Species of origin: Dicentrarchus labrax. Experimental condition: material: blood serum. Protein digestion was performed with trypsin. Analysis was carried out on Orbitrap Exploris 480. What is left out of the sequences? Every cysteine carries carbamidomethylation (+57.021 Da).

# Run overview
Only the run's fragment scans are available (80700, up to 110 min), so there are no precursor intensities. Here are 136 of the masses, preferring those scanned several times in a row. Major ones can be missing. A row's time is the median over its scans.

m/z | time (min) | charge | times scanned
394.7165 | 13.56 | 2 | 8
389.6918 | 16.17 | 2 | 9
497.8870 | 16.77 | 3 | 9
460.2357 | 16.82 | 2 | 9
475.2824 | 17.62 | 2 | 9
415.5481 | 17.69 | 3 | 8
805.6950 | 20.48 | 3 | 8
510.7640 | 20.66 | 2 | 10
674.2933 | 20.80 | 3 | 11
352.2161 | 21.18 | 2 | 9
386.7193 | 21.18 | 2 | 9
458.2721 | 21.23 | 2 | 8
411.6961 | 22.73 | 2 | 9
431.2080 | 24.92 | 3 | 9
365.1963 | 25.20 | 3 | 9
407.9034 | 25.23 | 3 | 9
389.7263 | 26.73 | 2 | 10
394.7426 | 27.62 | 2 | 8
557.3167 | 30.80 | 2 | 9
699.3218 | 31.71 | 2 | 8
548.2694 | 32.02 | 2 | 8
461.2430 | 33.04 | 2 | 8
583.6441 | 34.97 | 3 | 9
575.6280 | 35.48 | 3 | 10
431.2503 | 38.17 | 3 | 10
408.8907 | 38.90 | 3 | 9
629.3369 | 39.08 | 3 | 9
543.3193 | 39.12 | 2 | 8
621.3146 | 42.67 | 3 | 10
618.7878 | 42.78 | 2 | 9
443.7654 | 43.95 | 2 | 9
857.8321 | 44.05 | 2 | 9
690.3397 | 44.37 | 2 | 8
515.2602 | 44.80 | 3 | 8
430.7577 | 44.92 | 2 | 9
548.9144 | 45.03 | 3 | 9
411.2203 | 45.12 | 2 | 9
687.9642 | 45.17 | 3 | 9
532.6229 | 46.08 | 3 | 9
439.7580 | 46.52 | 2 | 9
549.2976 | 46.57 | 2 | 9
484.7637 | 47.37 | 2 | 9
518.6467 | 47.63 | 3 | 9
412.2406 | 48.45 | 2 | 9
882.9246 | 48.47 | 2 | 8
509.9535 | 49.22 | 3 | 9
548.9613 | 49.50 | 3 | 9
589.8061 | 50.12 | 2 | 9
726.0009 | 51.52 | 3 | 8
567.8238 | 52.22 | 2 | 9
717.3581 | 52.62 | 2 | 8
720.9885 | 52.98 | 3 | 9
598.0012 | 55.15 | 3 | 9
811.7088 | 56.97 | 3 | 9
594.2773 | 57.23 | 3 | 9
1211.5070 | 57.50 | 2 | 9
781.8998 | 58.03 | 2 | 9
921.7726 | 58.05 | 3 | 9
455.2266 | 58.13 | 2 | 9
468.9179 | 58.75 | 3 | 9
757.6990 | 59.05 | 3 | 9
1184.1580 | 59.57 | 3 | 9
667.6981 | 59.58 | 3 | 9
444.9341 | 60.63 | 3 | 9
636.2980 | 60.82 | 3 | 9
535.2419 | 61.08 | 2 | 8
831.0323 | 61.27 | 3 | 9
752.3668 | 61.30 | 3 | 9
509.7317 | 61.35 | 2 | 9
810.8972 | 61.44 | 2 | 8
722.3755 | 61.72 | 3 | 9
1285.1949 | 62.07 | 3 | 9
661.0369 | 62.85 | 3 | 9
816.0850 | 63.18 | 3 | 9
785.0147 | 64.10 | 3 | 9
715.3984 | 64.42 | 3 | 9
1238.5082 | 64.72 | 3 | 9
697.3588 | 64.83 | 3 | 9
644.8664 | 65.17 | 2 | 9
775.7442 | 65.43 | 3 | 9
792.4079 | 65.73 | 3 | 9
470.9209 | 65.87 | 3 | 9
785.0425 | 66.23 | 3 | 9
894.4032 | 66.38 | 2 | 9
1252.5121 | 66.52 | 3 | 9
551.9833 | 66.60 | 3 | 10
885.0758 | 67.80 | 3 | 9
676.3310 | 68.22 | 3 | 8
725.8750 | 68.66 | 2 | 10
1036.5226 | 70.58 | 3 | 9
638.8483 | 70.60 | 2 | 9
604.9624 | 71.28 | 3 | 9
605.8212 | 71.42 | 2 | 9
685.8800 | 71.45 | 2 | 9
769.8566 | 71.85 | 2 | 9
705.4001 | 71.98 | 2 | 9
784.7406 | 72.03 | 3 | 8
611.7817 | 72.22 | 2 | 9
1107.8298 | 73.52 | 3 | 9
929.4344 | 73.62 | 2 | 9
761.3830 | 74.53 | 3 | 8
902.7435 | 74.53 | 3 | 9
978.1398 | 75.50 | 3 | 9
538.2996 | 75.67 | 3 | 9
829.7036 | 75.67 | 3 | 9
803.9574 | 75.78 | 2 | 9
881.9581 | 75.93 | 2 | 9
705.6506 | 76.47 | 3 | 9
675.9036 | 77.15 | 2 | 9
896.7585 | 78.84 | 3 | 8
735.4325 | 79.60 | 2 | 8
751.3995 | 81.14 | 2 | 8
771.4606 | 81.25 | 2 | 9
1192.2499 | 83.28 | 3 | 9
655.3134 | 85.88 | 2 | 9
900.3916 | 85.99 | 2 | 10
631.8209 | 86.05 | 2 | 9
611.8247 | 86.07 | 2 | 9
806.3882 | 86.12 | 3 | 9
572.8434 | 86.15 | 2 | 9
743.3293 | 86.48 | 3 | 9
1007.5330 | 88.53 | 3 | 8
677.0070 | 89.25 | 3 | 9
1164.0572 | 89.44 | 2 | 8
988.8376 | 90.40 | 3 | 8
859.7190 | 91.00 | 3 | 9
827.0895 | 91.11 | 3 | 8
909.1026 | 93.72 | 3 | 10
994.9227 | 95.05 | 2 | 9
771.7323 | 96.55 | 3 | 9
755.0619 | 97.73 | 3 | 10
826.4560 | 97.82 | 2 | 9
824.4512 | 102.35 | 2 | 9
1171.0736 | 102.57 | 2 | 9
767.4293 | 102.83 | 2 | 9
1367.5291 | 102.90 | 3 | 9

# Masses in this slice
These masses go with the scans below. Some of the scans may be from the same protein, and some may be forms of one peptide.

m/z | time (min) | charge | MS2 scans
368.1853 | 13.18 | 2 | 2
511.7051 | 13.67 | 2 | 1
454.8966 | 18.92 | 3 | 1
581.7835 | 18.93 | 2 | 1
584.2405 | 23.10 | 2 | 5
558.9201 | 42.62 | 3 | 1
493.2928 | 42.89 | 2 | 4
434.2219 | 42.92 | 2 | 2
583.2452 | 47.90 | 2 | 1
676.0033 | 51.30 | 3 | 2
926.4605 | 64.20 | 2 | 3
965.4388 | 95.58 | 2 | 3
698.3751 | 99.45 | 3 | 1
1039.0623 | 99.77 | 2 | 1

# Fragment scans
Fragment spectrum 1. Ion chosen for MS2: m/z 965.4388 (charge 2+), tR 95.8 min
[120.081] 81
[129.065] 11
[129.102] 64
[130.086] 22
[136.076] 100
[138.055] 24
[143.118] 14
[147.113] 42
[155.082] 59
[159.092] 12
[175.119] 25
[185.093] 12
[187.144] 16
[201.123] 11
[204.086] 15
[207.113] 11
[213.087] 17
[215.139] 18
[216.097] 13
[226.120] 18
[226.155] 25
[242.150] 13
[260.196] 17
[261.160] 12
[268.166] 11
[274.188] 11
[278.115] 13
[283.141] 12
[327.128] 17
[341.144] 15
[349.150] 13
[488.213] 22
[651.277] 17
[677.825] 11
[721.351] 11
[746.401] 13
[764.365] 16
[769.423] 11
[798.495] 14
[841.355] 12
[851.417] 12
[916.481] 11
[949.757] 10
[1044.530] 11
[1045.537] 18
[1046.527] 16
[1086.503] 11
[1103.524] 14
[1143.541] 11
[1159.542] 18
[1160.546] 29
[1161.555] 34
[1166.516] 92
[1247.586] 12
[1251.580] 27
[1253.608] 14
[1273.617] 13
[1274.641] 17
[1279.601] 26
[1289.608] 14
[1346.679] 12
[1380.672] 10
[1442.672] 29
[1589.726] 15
Annotation: 175.119 = y1; 841.355 = y6; 1166.516 = y9; 1279.601 = y10; 1442.672 = y11; 1589.726 = y12; 213.087 = b2; 341.144 = b3; 488.213 = b4; 651.277 = b5; 764.365 = b6; 185.093 = a2; 120.081 = Imm-F; 136.076 = Imm-Y
Likeliest peptide: DPQFYLPIDCDDIYR
Est. probability: 0.99

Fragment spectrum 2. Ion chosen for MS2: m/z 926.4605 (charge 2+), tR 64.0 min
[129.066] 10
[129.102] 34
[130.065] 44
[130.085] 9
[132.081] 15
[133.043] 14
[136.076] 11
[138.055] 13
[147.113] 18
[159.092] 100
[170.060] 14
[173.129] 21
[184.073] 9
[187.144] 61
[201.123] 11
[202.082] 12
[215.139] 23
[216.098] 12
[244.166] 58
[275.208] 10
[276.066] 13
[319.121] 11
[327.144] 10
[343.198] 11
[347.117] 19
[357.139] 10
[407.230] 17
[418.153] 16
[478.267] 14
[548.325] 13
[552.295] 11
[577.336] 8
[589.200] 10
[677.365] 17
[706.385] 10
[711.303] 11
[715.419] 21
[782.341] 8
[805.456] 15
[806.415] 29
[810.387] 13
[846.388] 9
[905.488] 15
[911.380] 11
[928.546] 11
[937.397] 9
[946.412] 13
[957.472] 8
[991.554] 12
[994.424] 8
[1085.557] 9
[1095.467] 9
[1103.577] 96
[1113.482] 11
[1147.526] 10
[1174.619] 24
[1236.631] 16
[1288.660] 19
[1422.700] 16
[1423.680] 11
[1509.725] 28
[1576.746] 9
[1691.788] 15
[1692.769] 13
Annotation: 147.113 = y1; 244.166 = y2; 407.230 = y3; 478.267 = y4; 577.336 = y5; 706.385 = y6; 805.456 = y7; 991.554 = y9; 1236.631 = y11; 1422.700 = y13; 1509.725 = y14; 215.139 = b2; 343.198 = b3; 129.102 = y1-H2O; 130.085 = y1-NH3; 810.387 = y15-H2O^2; 187.144 = a2; 136.076 = Imm-Y
Likeliest peptide: TLQSGEMNSVVEVAYPK
Est. probability: 0.99

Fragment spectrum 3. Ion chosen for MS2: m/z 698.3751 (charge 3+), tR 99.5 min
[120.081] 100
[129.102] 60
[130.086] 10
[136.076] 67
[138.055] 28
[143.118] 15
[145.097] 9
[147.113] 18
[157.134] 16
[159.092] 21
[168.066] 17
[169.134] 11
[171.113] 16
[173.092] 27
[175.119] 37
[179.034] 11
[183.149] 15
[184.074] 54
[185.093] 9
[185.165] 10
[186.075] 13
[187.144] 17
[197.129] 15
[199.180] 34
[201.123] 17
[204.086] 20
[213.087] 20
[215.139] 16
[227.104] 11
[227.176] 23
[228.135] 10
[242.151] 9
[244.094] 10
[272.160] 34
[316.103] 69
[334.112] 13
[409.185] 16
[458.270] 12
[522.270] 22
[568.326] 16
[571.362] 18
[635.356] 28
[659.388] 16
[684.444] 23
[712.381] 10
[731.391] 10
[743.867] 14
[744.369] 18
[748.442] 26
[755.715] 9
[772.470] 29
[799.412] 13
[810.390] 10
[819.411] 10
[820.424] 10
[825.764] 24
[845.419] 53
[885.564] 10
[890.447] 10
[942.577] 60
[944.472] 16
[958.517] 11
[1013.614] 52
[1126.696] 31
Annotation: 175.119 = y1; 409.185 = y3; 522.270 = y4; 635.356 = y5; 748.442 = y6; 171.113 = b2; 228.135 = b3; 819.411 = b7; 458.270 = y4-CH4SO; 684.444 = y6-CH4SO; 143.118 = a2; 136.076 = Imm-Y; 159.092 = Imm-W
Likeliest peptide: VAGEYWLGLENILLLSM[Oxidation]R
Est. probability: 0.90

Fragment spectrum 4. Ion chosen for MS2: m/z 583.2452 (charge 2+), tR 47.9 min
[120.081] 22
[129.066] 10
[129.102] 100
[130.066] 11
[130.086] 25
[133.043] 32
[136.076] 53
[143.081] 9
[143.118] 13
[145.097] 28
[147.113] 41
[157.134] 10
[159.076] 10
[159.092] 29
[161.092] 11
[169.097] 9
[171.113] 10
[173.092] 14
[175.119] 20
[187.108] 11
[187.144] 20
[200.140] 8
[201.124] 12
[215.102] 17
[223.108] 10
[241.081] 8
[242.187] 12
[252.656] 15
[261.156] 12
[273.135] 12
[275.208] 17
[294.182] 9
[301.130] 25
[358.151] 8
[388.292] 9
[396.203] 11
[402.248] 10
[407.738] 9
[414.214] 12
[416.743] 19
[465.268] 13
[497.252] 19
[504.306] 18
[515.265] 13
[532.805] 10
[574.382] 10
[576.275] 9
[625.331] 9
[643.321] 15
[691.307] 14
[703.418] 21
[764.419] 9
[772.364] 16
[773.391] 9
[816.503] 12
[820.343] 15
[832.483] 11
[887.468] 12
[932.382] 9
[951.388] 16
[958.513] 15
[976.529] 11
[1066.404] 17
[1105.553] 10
Annotation: 147.113 = y1; 261.156 = y3; 576.275 = y5; 691.307 = y6; 820.343 = y7; 951.388 = y8; 1066.404 = y9; 215.102 = b2; 129.102 = y1-H2O; 130.086 = y1-NH3; 187.108 = a2; 159.092 = Imm-W
Likeliest peptide: VDMEDWEGGK
Est. probability: 0.99

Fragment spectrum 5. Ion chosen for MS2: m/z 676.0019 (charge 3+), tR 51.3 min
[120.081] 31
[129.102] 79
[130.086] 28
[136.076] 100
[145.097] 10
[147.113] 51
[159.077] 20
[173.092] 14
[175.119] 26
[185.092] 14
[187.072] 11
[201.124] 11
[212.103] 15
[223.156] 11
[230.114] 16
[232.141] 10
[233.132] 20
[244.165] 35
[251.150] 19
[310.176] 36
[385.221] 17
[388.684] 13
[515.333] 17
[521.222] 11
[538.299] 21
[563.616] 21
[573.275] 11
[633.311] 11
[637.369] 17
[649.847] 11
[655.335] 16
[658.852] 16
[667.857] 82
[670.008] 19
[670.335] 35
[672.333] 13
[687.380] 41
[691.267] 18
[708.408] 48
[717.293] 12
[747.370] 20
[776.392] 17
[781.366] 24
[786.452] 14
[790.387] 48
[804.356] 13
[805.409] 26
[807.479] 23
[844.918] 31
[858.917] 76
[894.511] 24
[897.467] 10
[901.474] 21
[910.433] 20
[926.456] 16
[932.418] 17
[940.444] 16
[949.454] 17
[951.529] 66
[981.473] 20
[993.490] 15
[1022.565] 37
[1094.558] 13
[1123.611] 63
Annotation: 147.113 = y1; 310.176 = y2; 385.221 = b3; 672.333 = b6; 790.387 = b13^2; 858.917 = b14^2; 940.444 = b15^2; 129.102 = y1-H2O; 130.086 = y1-NH3; 120.081 = Imm-F; 136.076 = Imm-Y
Likeliest peptide: RLDGTESFFRPWSHYK
Est. probability: 0.90
Probably co-isolated: QTTAGSVAVYLSR [z=2] - 175.119 = y1; 230.114 = b2; 538.299 = y4; 637.369 = y5; 708.408 = y6; 894.511 = y8; 951.529 = y9; 1022.565 = y10; 1123.611 = y11

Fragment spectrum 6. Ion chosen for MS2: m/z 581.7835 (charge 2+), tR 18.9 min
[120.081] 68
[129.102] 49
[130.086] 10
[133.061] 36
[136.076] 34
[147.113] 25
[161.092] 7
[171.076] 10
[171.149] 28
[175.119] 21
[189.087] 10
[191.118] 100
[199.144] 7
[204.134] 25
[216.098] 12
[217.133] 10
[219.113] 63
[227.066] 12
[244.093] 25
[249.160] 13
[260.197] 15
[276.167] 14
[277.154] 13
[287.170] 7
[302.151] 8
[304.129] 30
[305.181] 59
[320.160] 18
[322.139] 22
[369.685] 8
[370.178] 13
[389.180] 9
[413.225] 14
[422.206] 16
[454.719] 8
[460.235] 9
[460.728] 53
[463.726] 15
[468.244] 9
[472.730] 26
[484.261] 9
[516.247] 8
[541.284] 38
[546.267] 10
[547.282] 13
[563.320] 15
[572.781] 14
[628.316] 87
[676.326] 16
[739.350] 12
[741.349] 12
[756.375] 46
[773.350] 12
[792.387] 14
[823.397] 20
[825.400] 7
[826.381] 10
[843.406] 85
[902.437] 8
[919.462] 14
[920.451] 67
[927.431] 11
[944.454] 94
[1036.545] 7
Annotation: 175.119 = y1; 276.167 = y2; 413.225 = y3; 484.261 = y4; 541.284 = y5; 628.316 = y6; 756.375 = y7; 843.406 = y8; 422.206 = y8^2; 944.454 = y9; 472.730 = y9^2; 546.267 = y10^2; 219.113 = b2; 320.160 = b3; 739.350 = y7-NH3; 369.685 = y7-H2O^2; 370.178 = y7-NH3^2; 825.400 = y8-H2O; 826.381 = y8-NH3; 927.431 = y9-NH3; 463.726 = y9-H2O^2; 302.151 = b3-H2O; 389.180 = b4-H2O; 191.118 = a2; 572.781 = p-H2O^2; 161.092 = internal TS-CO; 171.076 = internal TS-H2O; 189.087 = internal TS; 216.098 = internal SQ; 120.081 = Imm-F
Likeliest peptide: AFTSQSGAHTR
Est. probability: 0.99

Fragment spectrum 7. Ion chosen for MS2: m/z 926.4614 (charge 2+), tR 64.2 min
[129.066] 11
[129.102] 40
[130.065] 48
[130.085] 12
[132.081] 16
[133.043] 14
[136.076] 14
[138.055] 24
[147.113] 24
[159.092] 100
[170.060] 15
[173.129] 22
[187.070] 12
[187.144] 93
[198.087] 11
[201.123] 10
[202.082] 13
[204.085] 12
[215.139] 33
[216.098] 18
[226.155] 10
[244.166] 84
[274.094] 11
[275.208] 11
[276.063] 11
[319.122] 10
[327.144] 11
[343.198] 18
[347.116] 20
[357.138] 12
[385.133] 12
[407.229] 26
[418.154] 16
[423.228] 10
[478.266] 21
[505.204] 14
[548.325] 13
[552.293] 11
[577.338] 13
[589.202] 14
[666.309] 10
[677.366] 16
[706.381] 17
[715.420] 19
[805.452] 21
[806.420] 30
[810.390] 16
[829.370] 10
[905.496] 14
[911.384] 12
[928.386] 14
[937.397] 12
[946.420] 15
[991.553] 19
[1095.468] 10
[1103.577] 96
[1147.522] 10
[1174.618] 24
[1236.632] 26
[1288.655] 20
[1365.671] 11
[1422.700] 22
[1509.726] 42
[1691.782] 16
Same precursor as scan 2 and at about the same time. The peaks in common include that scan's y4, y5, y6, y7, y9, y11, y13 and y14.
Annotation: 147.113 = y1; 244.166 = y2; 407.229 = y3; 478.266 = y4; 577.338 = y5; 706.381 = y6; 805.452 = y7; 991.553 = y9; 1236.632 = y11; 1365.671 = y12; 1422.700 = y13; 1509.726 = y14; 215.139 = b2; 343.198 = b3; 129.102 = y1-H2O; 130.085 = y1-NH3; 226.155 = y2-H2O; 810.390 = y15-H2O^2; 187.144 = a2; 136.076 = Imm-Y
Likeliest peptide: TLQSGEMNSVVEVAYPK
Est. probability: 0.99

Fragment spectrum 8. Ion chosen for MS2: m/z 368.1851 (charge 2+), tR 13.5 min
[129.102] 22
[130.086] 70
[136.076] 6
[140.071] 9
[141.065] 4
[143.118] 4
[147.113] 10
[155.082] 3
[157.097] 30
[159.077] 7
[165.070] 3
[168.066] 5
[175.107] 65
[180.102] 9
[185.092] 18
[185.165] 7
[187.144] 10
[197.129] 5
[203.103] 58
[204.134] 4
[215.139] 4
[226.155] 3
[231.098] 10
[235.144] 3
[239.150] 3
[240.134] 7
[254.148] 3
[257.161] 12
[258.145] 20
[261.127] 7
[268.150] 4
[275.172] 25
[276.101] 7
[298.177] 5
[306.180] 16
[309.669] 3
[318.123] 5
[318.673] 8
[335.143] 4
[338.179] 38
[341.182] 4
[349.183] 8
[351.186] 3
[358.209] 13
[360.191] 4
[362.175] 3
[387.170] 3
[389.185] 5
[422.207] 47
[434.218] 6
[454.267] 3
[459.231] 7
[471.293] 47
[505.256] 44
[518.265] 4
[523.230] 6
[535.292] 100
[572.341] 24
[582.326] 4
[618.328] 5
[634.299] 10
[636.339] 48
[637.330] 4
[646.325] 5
Annotation: no assignments
Likeliest peptide: none found

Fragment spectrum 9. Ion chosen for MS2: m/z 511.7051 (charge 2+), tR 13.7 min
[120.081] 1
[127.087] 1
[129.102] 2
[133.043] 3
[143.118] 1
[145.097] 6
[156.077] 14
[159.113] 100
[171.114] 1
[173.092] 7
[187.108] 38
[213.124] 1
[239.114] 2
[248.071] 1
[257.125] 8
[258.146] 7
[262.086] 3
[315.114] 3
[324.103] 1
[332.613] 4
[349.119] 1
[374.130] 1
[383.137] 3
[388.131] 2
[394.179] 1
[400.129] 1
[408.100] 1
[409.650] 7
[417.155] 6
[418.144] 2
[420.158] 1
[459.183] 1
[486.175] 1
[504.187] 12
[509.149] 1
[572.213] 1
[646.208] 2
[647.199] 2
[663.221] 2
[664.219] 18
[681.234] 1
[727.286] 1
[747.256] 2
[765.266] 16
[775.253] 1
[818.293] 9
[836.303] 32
Annotation: 156.077 = y1; 257.125 = y2; 417.155 = y3; 504.187 = y4; 664.219 = y5; 332.613 = y5^2; 765.266 = y6; 383.137 = y6^2; 836.303 = y7; 187.108 = b2; 258.146 = b3; 239.114 = y2-H2O; 486.175 = y4-H2O; 646.208 = y5-H2O; 747.256 = y6-H2O; 374.130 = y6-H2O^2; 818.293 = y7-H2O; 409.650 = y7-H2O^2; 459.183 = y8-H2O^2; 159.113 = a2; 143.118 = internal VA-CO; 145.097 = internal AT-CO; 171.114 = internal VA; 173.092 = internal AT; 248.071 = internal CS; 262.086 = internal TC; 349.119 = internal TCS; 408.100 = internal CSC; 420.158 = internal ATCS; 509.149 = internal TCSC; 133.043 = Imm-C(cam)
Likeliest peptide: SVATCSCTH
Est. probability: 0.99

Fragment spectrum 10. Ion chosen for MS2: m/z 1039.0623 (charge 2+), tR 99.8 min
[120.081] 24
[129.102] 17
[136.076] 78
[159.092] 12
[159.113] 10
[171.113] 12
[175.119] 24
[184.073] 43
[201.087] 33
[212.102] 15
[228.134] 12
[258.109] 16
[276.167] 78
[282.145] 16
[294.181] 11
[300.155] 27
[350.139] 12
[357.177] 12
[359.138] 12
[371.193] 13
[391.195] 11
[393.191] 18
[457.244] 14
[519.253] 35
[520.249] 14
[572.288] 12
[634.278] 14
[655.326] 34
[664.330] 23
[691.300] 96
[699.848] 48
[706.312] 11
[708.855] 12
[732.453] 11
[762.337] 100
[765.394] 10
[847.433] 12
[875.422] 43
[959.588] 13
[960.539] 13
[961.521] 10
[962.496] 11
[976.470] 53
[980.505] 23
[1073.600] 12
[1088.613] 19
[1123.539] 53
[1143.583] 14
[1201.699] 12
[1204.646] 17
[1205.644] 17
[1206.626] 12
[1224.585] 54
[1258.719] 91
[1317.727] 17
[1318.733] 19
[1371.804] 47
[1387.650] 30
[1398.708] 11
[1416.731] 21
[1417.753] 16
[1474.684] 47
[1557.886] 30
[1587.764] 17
Relative to scan 3, this peptide measures about 15.99 Da lighter. Shared peaks include scan 3's b2, b3 and y1. Moved by the same mass: that scan's y3 to 393.191.
Annotation: 175.119 = y1; 393.191 = y3; 1088.613 = y9; 1201.699 = y10; 1258.719 = y11; 1371.804 = y12; 1557.886 = y13; 171.113 = b2; 228.134 = b3; 357.177 = b4; 258.109 = internal AGE; 136.076 = Imm-Y; 159.092 = Imm-W
Likeliest peptide: VAGEYWLGLENILLLSMR
Est. probability: 0.99
Probably co-isolated: EAVAGPLDNLYTTALLSYTFTLAGDQDTR [z=3] - 201.087 = b2; 276.167 = y2; 300.155 = b3; 371.193 = b4; 391.195 = y3; 519.253 = y4; 634.278 = y5; 691.300 = y6; 762.337 = y7; 875.422 = y8; 976.470 = y9; 980.505 = b10; 1123.539 = y10; 1224.585 = y11; 1387.650 = y12; 1474.684 = y13; 1587.764 = y14

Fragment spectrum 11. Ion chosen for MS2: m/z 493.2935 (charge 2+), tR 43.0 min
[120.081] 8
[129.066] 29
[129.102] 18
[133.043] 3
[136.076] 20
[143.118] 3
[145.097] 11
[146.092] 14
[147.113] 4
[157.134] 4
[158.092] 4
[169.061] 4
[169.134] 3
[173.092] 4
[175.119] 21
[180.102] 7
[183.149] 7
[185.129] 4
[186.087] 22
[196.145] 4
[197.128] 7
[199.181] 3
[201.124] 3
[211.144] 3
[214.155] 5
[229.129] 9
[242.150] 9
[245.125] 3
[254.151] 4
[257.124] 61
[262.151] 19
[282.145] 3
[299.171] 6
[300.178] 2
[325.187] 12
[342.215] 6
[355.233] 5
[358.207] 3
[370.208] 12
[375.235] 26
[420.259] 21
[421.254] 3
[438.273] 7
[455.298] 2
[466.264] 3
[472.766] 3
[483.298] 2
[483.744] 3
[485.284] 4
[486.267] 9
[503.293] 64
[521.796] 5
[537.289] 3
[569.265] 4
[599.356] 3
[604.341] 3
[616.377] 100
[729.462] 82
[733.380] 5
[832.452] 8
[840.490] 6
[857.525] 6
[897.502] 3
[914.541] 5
Annotation: 175.119 = y1; 503.293 = y5; 616.377 = y6; 729.462 = y7; 857.525 = y8; 257.124 = b2; 370.208 = b3; 158.092 = y1-NH3; 485.284 = y5-H2O; 486.267 = y5-NH3; 599.356 = y6-NH3; 300.178 = y6-NH3^2; 840.490 = y8-NH3; 420.259 = y8-H2O^2; 466.264 = b4-NH3; 229.129 = a2; 342.215 = a3; 214.155 = internal QL-CO; 242.150 = internal QL; 355.233 = internal QLL
Likeliest peptide: QQLLITGGR
Est. probability: 0.98

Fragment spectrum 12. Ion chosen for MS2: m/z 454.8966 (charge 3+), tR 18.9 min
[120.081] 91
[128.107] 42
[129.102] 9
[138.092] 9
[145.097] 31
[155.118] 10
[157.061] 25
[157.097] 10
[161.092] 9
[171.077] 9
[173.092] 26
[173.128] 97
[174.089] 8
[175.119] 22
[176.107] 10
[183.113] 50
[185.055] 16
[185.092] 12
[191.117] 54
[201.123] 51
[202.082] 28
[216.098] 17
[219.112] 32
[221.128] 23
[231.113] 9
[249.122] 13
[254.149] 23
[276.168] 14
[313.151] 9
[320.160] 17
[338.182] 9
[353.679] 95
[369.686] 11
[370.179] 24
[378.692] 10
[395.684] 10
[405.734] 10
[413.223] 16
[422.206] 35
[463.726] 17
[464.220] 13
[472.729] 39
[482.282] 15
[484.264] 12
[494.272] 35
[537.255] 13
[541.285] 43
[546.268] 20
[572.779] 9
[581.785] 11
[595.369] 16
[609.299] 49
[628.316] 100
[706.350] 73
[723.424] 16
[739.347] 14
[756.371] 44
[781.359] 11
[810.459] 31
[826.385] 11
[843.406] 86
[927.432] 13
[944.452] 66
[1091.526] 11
Compared with scan 6, this peptide measures about 200.12 Da heavier. The peaks in common include that scan's y5, y6, y7, y8, y8^2, y9, y9^2 and y10^2.
Annotation: 175.119 = y1; 276.168 = y2; 413.223 = y3; 484.264 = y4; 541.285 = y5; 628.316 = y6; 756.371 = y7; 378.692 = y7^2; 843.406 = y8; 422.206 = y8^2; 944.452 = y9; 472.729 = y9^2; 1091.526 = y10; 546.268 = y10^2; 581.785 = y11^2; 201.123 = b2; 739.347 = y7-NH3; 369.686 = y7-H2O^2; 370.179 = y7-NH3^2; 826.385 = y8-NH3; 927.432 = y9-NH3; 463.726 = y9-H2O^2; 464.220 = y9-NH3^2; 537.255 = y10-H2O^2; 572.779 = y11-H2O^2; 183.113 = b2-H2O; 254.149 = b3-H2O; 173.128 = a2; 145.097 = internal TA-CO; 173.092 = internal TA; 191.117 = internal AF-CO; 216.098 = internal SQ; 219.112 = internal AF; 221.128 = internal FT-CO; 231.113 = internal FT-H2O; 249.122 = internal FT; 320.160 = internal TAF; 120.081 = Imm-F
Likeliest peptide: VTAFTSQSGAHTR
Est. probability: 0.99

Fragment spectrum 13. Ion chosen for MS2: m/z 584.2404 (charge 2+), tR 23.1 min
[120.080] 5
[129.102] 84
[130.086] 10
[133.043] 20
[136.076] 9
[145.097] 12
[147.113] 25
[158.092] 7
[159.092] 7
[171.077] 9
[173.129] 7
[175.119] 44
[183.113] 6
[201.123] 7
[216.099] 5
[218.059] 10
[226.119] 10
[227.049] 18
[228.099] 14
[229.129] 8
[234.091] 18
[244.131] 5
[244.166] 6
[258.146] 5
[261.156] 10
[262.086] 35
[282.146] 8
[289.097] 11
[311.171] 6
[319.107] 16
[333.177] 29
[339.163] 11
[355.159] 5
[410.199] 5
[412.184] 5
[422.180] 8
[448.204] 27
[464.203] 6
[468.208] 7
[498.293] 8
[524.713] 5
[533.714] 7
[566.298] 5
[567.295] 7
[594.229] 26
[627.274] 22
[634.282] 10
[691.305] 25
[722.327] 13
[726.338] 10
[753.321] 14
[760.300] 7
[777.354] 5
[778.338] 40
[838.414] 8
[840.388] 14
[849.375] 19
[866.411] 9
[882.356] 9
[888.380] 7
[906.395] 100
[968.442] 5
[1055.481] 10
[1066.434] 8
Annotation: no assignments
Likeliest peptide: not identified
Several fragments fit a peptide of similar m/z: ISQNVYSSDR [z=2] - 175.119 = y1; 201.123 = b2; 627.274 = y5; 726.338 = y6; 840.388 = y7; 968.442 = y8; 1055.481 = y9

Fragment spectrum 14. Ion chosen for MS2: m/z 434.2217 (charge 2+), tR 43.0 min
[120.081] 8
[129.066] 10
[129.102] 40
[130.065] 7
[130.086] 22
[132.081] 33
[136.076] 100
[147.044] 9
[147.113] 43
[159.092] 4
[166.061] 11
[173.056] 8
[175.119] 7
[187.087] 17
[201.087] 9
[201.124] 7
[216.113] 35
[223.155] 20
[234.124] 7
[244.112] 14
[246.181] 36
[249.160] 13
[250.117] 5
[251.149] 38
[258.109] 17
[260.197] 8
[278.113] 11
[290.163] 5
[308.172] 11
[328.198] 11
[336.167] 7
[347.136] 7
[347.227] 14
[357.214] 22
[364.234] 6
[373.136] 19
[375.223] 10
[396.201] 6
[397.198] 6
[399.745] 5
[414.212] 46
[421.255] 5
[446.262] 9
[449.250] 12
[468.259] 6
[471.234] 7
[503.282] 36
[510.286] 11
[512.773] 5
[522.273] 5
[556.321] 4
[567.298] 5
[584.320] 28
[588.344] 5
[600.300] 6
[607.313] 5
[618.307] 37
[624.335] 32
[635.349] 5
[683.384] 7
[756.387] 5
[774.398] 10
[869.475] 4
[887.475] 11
Annotation: 147.113 = y1; 260.197 = y2; 347.227 = y3; 510.286 = y4; 624.335 = y5; 244.112 = b2; 129.102 = y1-H2O; 130.086 = y1-NH3; 607.313 = y5-NH3; 397.198 = y6-NH3^2; 216.113 = a2; 136.076 = Imm-Y; 159.092 = Imm-W
Likeliest peptide: GWNYSLK
Est. probability: 0.99
Probably co-isolated: YIHIGVDGAEVK [z=3] - 246.181 = y2; 375.223 = y3; 414.212 = b3; 446.262 = y4; 503.282 = y5; 584.320 = b5; 618.307 = y6; 683.384 = b6; 774.398 = y8

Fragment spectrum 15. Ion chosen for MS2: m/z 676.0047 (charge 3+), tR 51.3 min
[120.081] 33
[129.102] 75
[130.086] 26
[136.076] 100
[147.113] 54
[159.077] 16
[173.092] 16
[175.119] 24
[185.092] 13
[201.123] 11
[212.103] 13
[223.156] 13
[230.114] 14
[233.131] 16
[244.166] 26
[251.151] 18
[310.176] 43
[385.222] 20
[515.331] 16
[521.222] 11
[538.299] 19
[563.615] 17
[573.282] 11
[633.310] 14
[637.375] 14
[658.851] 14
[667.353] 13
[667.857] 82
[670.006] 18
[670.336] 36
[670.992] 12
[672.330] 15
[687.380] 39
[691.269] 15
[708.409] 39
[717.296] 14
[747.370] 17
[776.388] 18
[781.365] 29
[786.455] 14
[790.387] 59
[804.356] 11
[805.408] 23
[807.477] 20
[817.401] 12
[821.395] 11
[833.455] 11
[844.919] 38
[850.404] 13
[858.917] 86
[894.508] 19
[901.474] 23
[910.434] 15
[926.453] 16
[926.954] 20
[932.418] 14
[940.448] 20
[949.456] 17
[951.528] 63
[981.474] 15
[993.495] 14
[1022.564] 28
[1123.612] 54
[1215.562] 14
The same precursor as scan 5 and at about the same time. Recurring here: scan 5's b3, b6, b13^2, b14^2, b15^2, y1 and y2.
Annotation: 147.113 = y1; 310.176 = y2; 817.401 = y6; 821.395 = y13^2; 385.222 = b3; 672.330 = b6; 790.387 = b13^2; 858.917 = b14^2; 940.448 = b15^2; 129.102 = y1-H2O; 130.086 = y1-NH3; 926.453 = y15-H2O^2; 850.404 = b14-NH3^2; 670.006 = p-H2O^3; 120.081 = Imm-F; 136.076 = Imm-Y; 670.336 = p-H2O^3 isotope; 926.954 = y15-H2O^2 isotope
Likeliest peptide: RLDGTESFFRPWSHYK
Est. probability: 0.90
Probably co-isolated: QTTAGSVAVYLSR [z=2] - 175.119 = y1; 230.114 = b2; 538.299 = y4; 708.409 = y6; 807.477 = y7; 894.508 = y8; 951.528 = y9; 1022.564 = y10; 1123.612 = y11

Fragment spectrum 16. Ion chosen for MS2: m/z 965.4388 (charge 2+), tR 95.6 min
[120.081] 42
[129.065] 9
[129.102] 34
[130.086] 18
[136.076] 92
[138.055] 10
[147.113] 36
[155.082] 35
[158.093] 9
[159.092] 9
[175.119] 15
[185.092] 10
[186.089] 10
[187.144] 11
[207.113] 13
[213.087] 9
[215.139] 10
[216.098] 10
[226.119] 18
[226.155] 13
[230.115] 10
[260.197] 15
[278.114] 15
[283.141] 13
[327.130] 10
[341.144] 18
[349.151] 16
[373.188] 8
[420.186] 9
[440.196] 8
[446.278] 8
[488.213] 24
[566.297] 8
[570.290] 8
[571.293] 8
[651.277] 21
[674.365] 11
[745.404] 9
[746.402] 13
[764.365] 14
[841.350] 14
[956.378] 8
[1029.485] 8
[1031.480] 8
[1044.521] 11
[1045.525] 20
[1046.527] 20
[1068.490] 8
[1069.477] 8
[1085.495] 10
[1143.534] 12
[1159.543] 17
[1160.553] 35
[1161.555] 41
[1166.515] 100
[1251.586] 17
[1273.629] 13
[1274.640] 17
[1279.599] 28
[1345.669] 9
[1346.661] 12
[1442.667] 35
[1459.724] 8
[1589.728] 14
The same precursor as scan 1 and at about the same time. Shared peaks include scan 1's b5, b6, y1, y6, y9, y10, y11 and y12.
Annotation: 175.119 = y1; 566.297 = y4; 841.350 = y6; 956.378 = y7; 1166.515 = y9; 1279.599 = y10; 1442.667 = y11; 1589.728 = y12; 213.087 = b2; 341.144 = b3; 488.213 = b4; 651.277 = b5; 764.365 = b6; 158.093 = y1-NH3; 185.092 = a2; 226.119 = internal PQ; 373.188 = internal PQF; 120.081 = Imm-F; 136.076 = Imm-Y
Likeliest peptide: DPQFYLPIDCDDIYR
Est. probability: 0.99

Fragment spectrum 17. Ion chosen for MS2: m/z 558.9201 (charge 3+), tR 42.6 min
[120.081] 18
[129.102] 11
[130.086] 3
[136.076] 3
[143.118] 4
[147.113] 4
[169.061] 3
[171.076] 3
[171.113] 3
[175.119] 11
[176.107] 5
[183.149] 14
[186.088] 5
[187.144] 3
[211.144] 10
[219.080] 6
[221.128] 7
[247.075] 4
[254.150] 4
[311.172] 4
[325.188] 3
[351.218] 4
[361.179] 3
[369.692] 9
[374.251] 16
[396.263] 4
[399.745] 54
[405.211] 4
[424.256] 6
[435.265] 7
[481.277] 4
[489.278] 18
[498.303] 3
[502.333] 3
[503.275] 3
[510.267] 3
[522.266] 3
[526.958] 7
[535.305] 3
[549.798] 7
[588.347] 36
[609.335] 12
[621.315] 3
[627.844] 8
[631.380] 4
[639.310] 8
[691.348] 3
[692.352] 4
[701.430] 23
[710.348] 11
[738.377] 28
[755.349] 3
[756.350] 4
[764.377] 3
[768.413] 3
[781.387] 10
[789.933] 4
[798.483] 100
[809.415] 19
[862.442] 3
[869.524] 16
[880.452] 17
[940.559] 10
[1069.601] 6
Annotation: 147.113 = y1; 129.102 = y1-H2O; 130.086 = y1-NH3; 221.128 = a2; 120.081 = Imm-F
Likeliest peptide: FTTFDKDQDQWDK isolated at M+1
Est. probability: 0.40

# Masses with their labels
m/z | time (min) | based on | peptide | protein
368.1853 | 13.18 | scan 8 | unknown | -
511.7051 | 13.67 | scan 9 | SVATCSCTH | Fibrinogen C-terminal domain-containing protein (A0A8C4DLX5)
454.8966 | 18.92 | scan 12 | VTAFTSQSGAHTR | crtac1b
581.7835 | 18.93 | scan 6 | AFTSQSGAHTR | crtac1b
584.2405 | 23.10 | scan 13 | unknown | -
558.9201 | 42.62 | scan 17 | FTTFDKDQDQWDK isolated at M+1 (only a guess) | Fibrinogen C-terminal domain-containing protein (A0A8C4DLX5), if the peptide is right
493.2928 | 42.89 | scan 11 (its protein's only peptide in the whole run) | QQLLITGGR | dmxl1 (rests on one peptide)
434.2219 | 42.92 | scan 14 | GWNYSLK | Fibrinogen C-terminal domain-containing protein (A0A8C4DLX5)
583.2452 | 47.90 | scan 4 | VDMEDWEGGK | Fibrinogen C-terminal domain-containing protein (A0A8C4DLX5)
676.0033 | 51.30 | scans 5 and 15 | RLDGTESFFRPWSHYK | Fibrinogen C-terminal domain-containing protein (A0A8C4DLX5)
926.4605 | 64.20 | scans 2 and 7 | TLQSGEMNSVVEVAYPK | crtac1b
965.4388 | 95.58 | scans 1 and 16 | DPQFYLPIDCDDIYR | Fibrinogen C-terminal domain-containing protein (A0A8C4DLX5)
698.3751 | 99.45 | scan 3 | VAGEYWLGLENILLLSM[Oxidation]R | Fibrinogen C-terminal domain-containing protein (A0A8C4DLX5)
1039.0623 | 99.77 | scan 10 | VAGEYWLGLENILLLSMR | Fibrinogen C-terminal domain-containing protein (A0A8C4DLX5)

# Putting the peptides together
- Scans 1, 3, 4, 5, 9, 10, 14, 15 and 16: 6 peptides of Fibrinogen C-terminal domain-containing protein (LOC127355608, A0A8C4DLX5). These scans cover residues 22-36, 76-91, 97-114, 121-130, 227-233 and 241-249 of its 249 residues. Scan 17 may belong here too.
- Scans 2, 6, 7 and 12: 3 peptides of Cartilage acidic protein 1b (crtac1b, A0A1L2M119). These scans cover residues 451-463 and 504-520 of its 547 residues.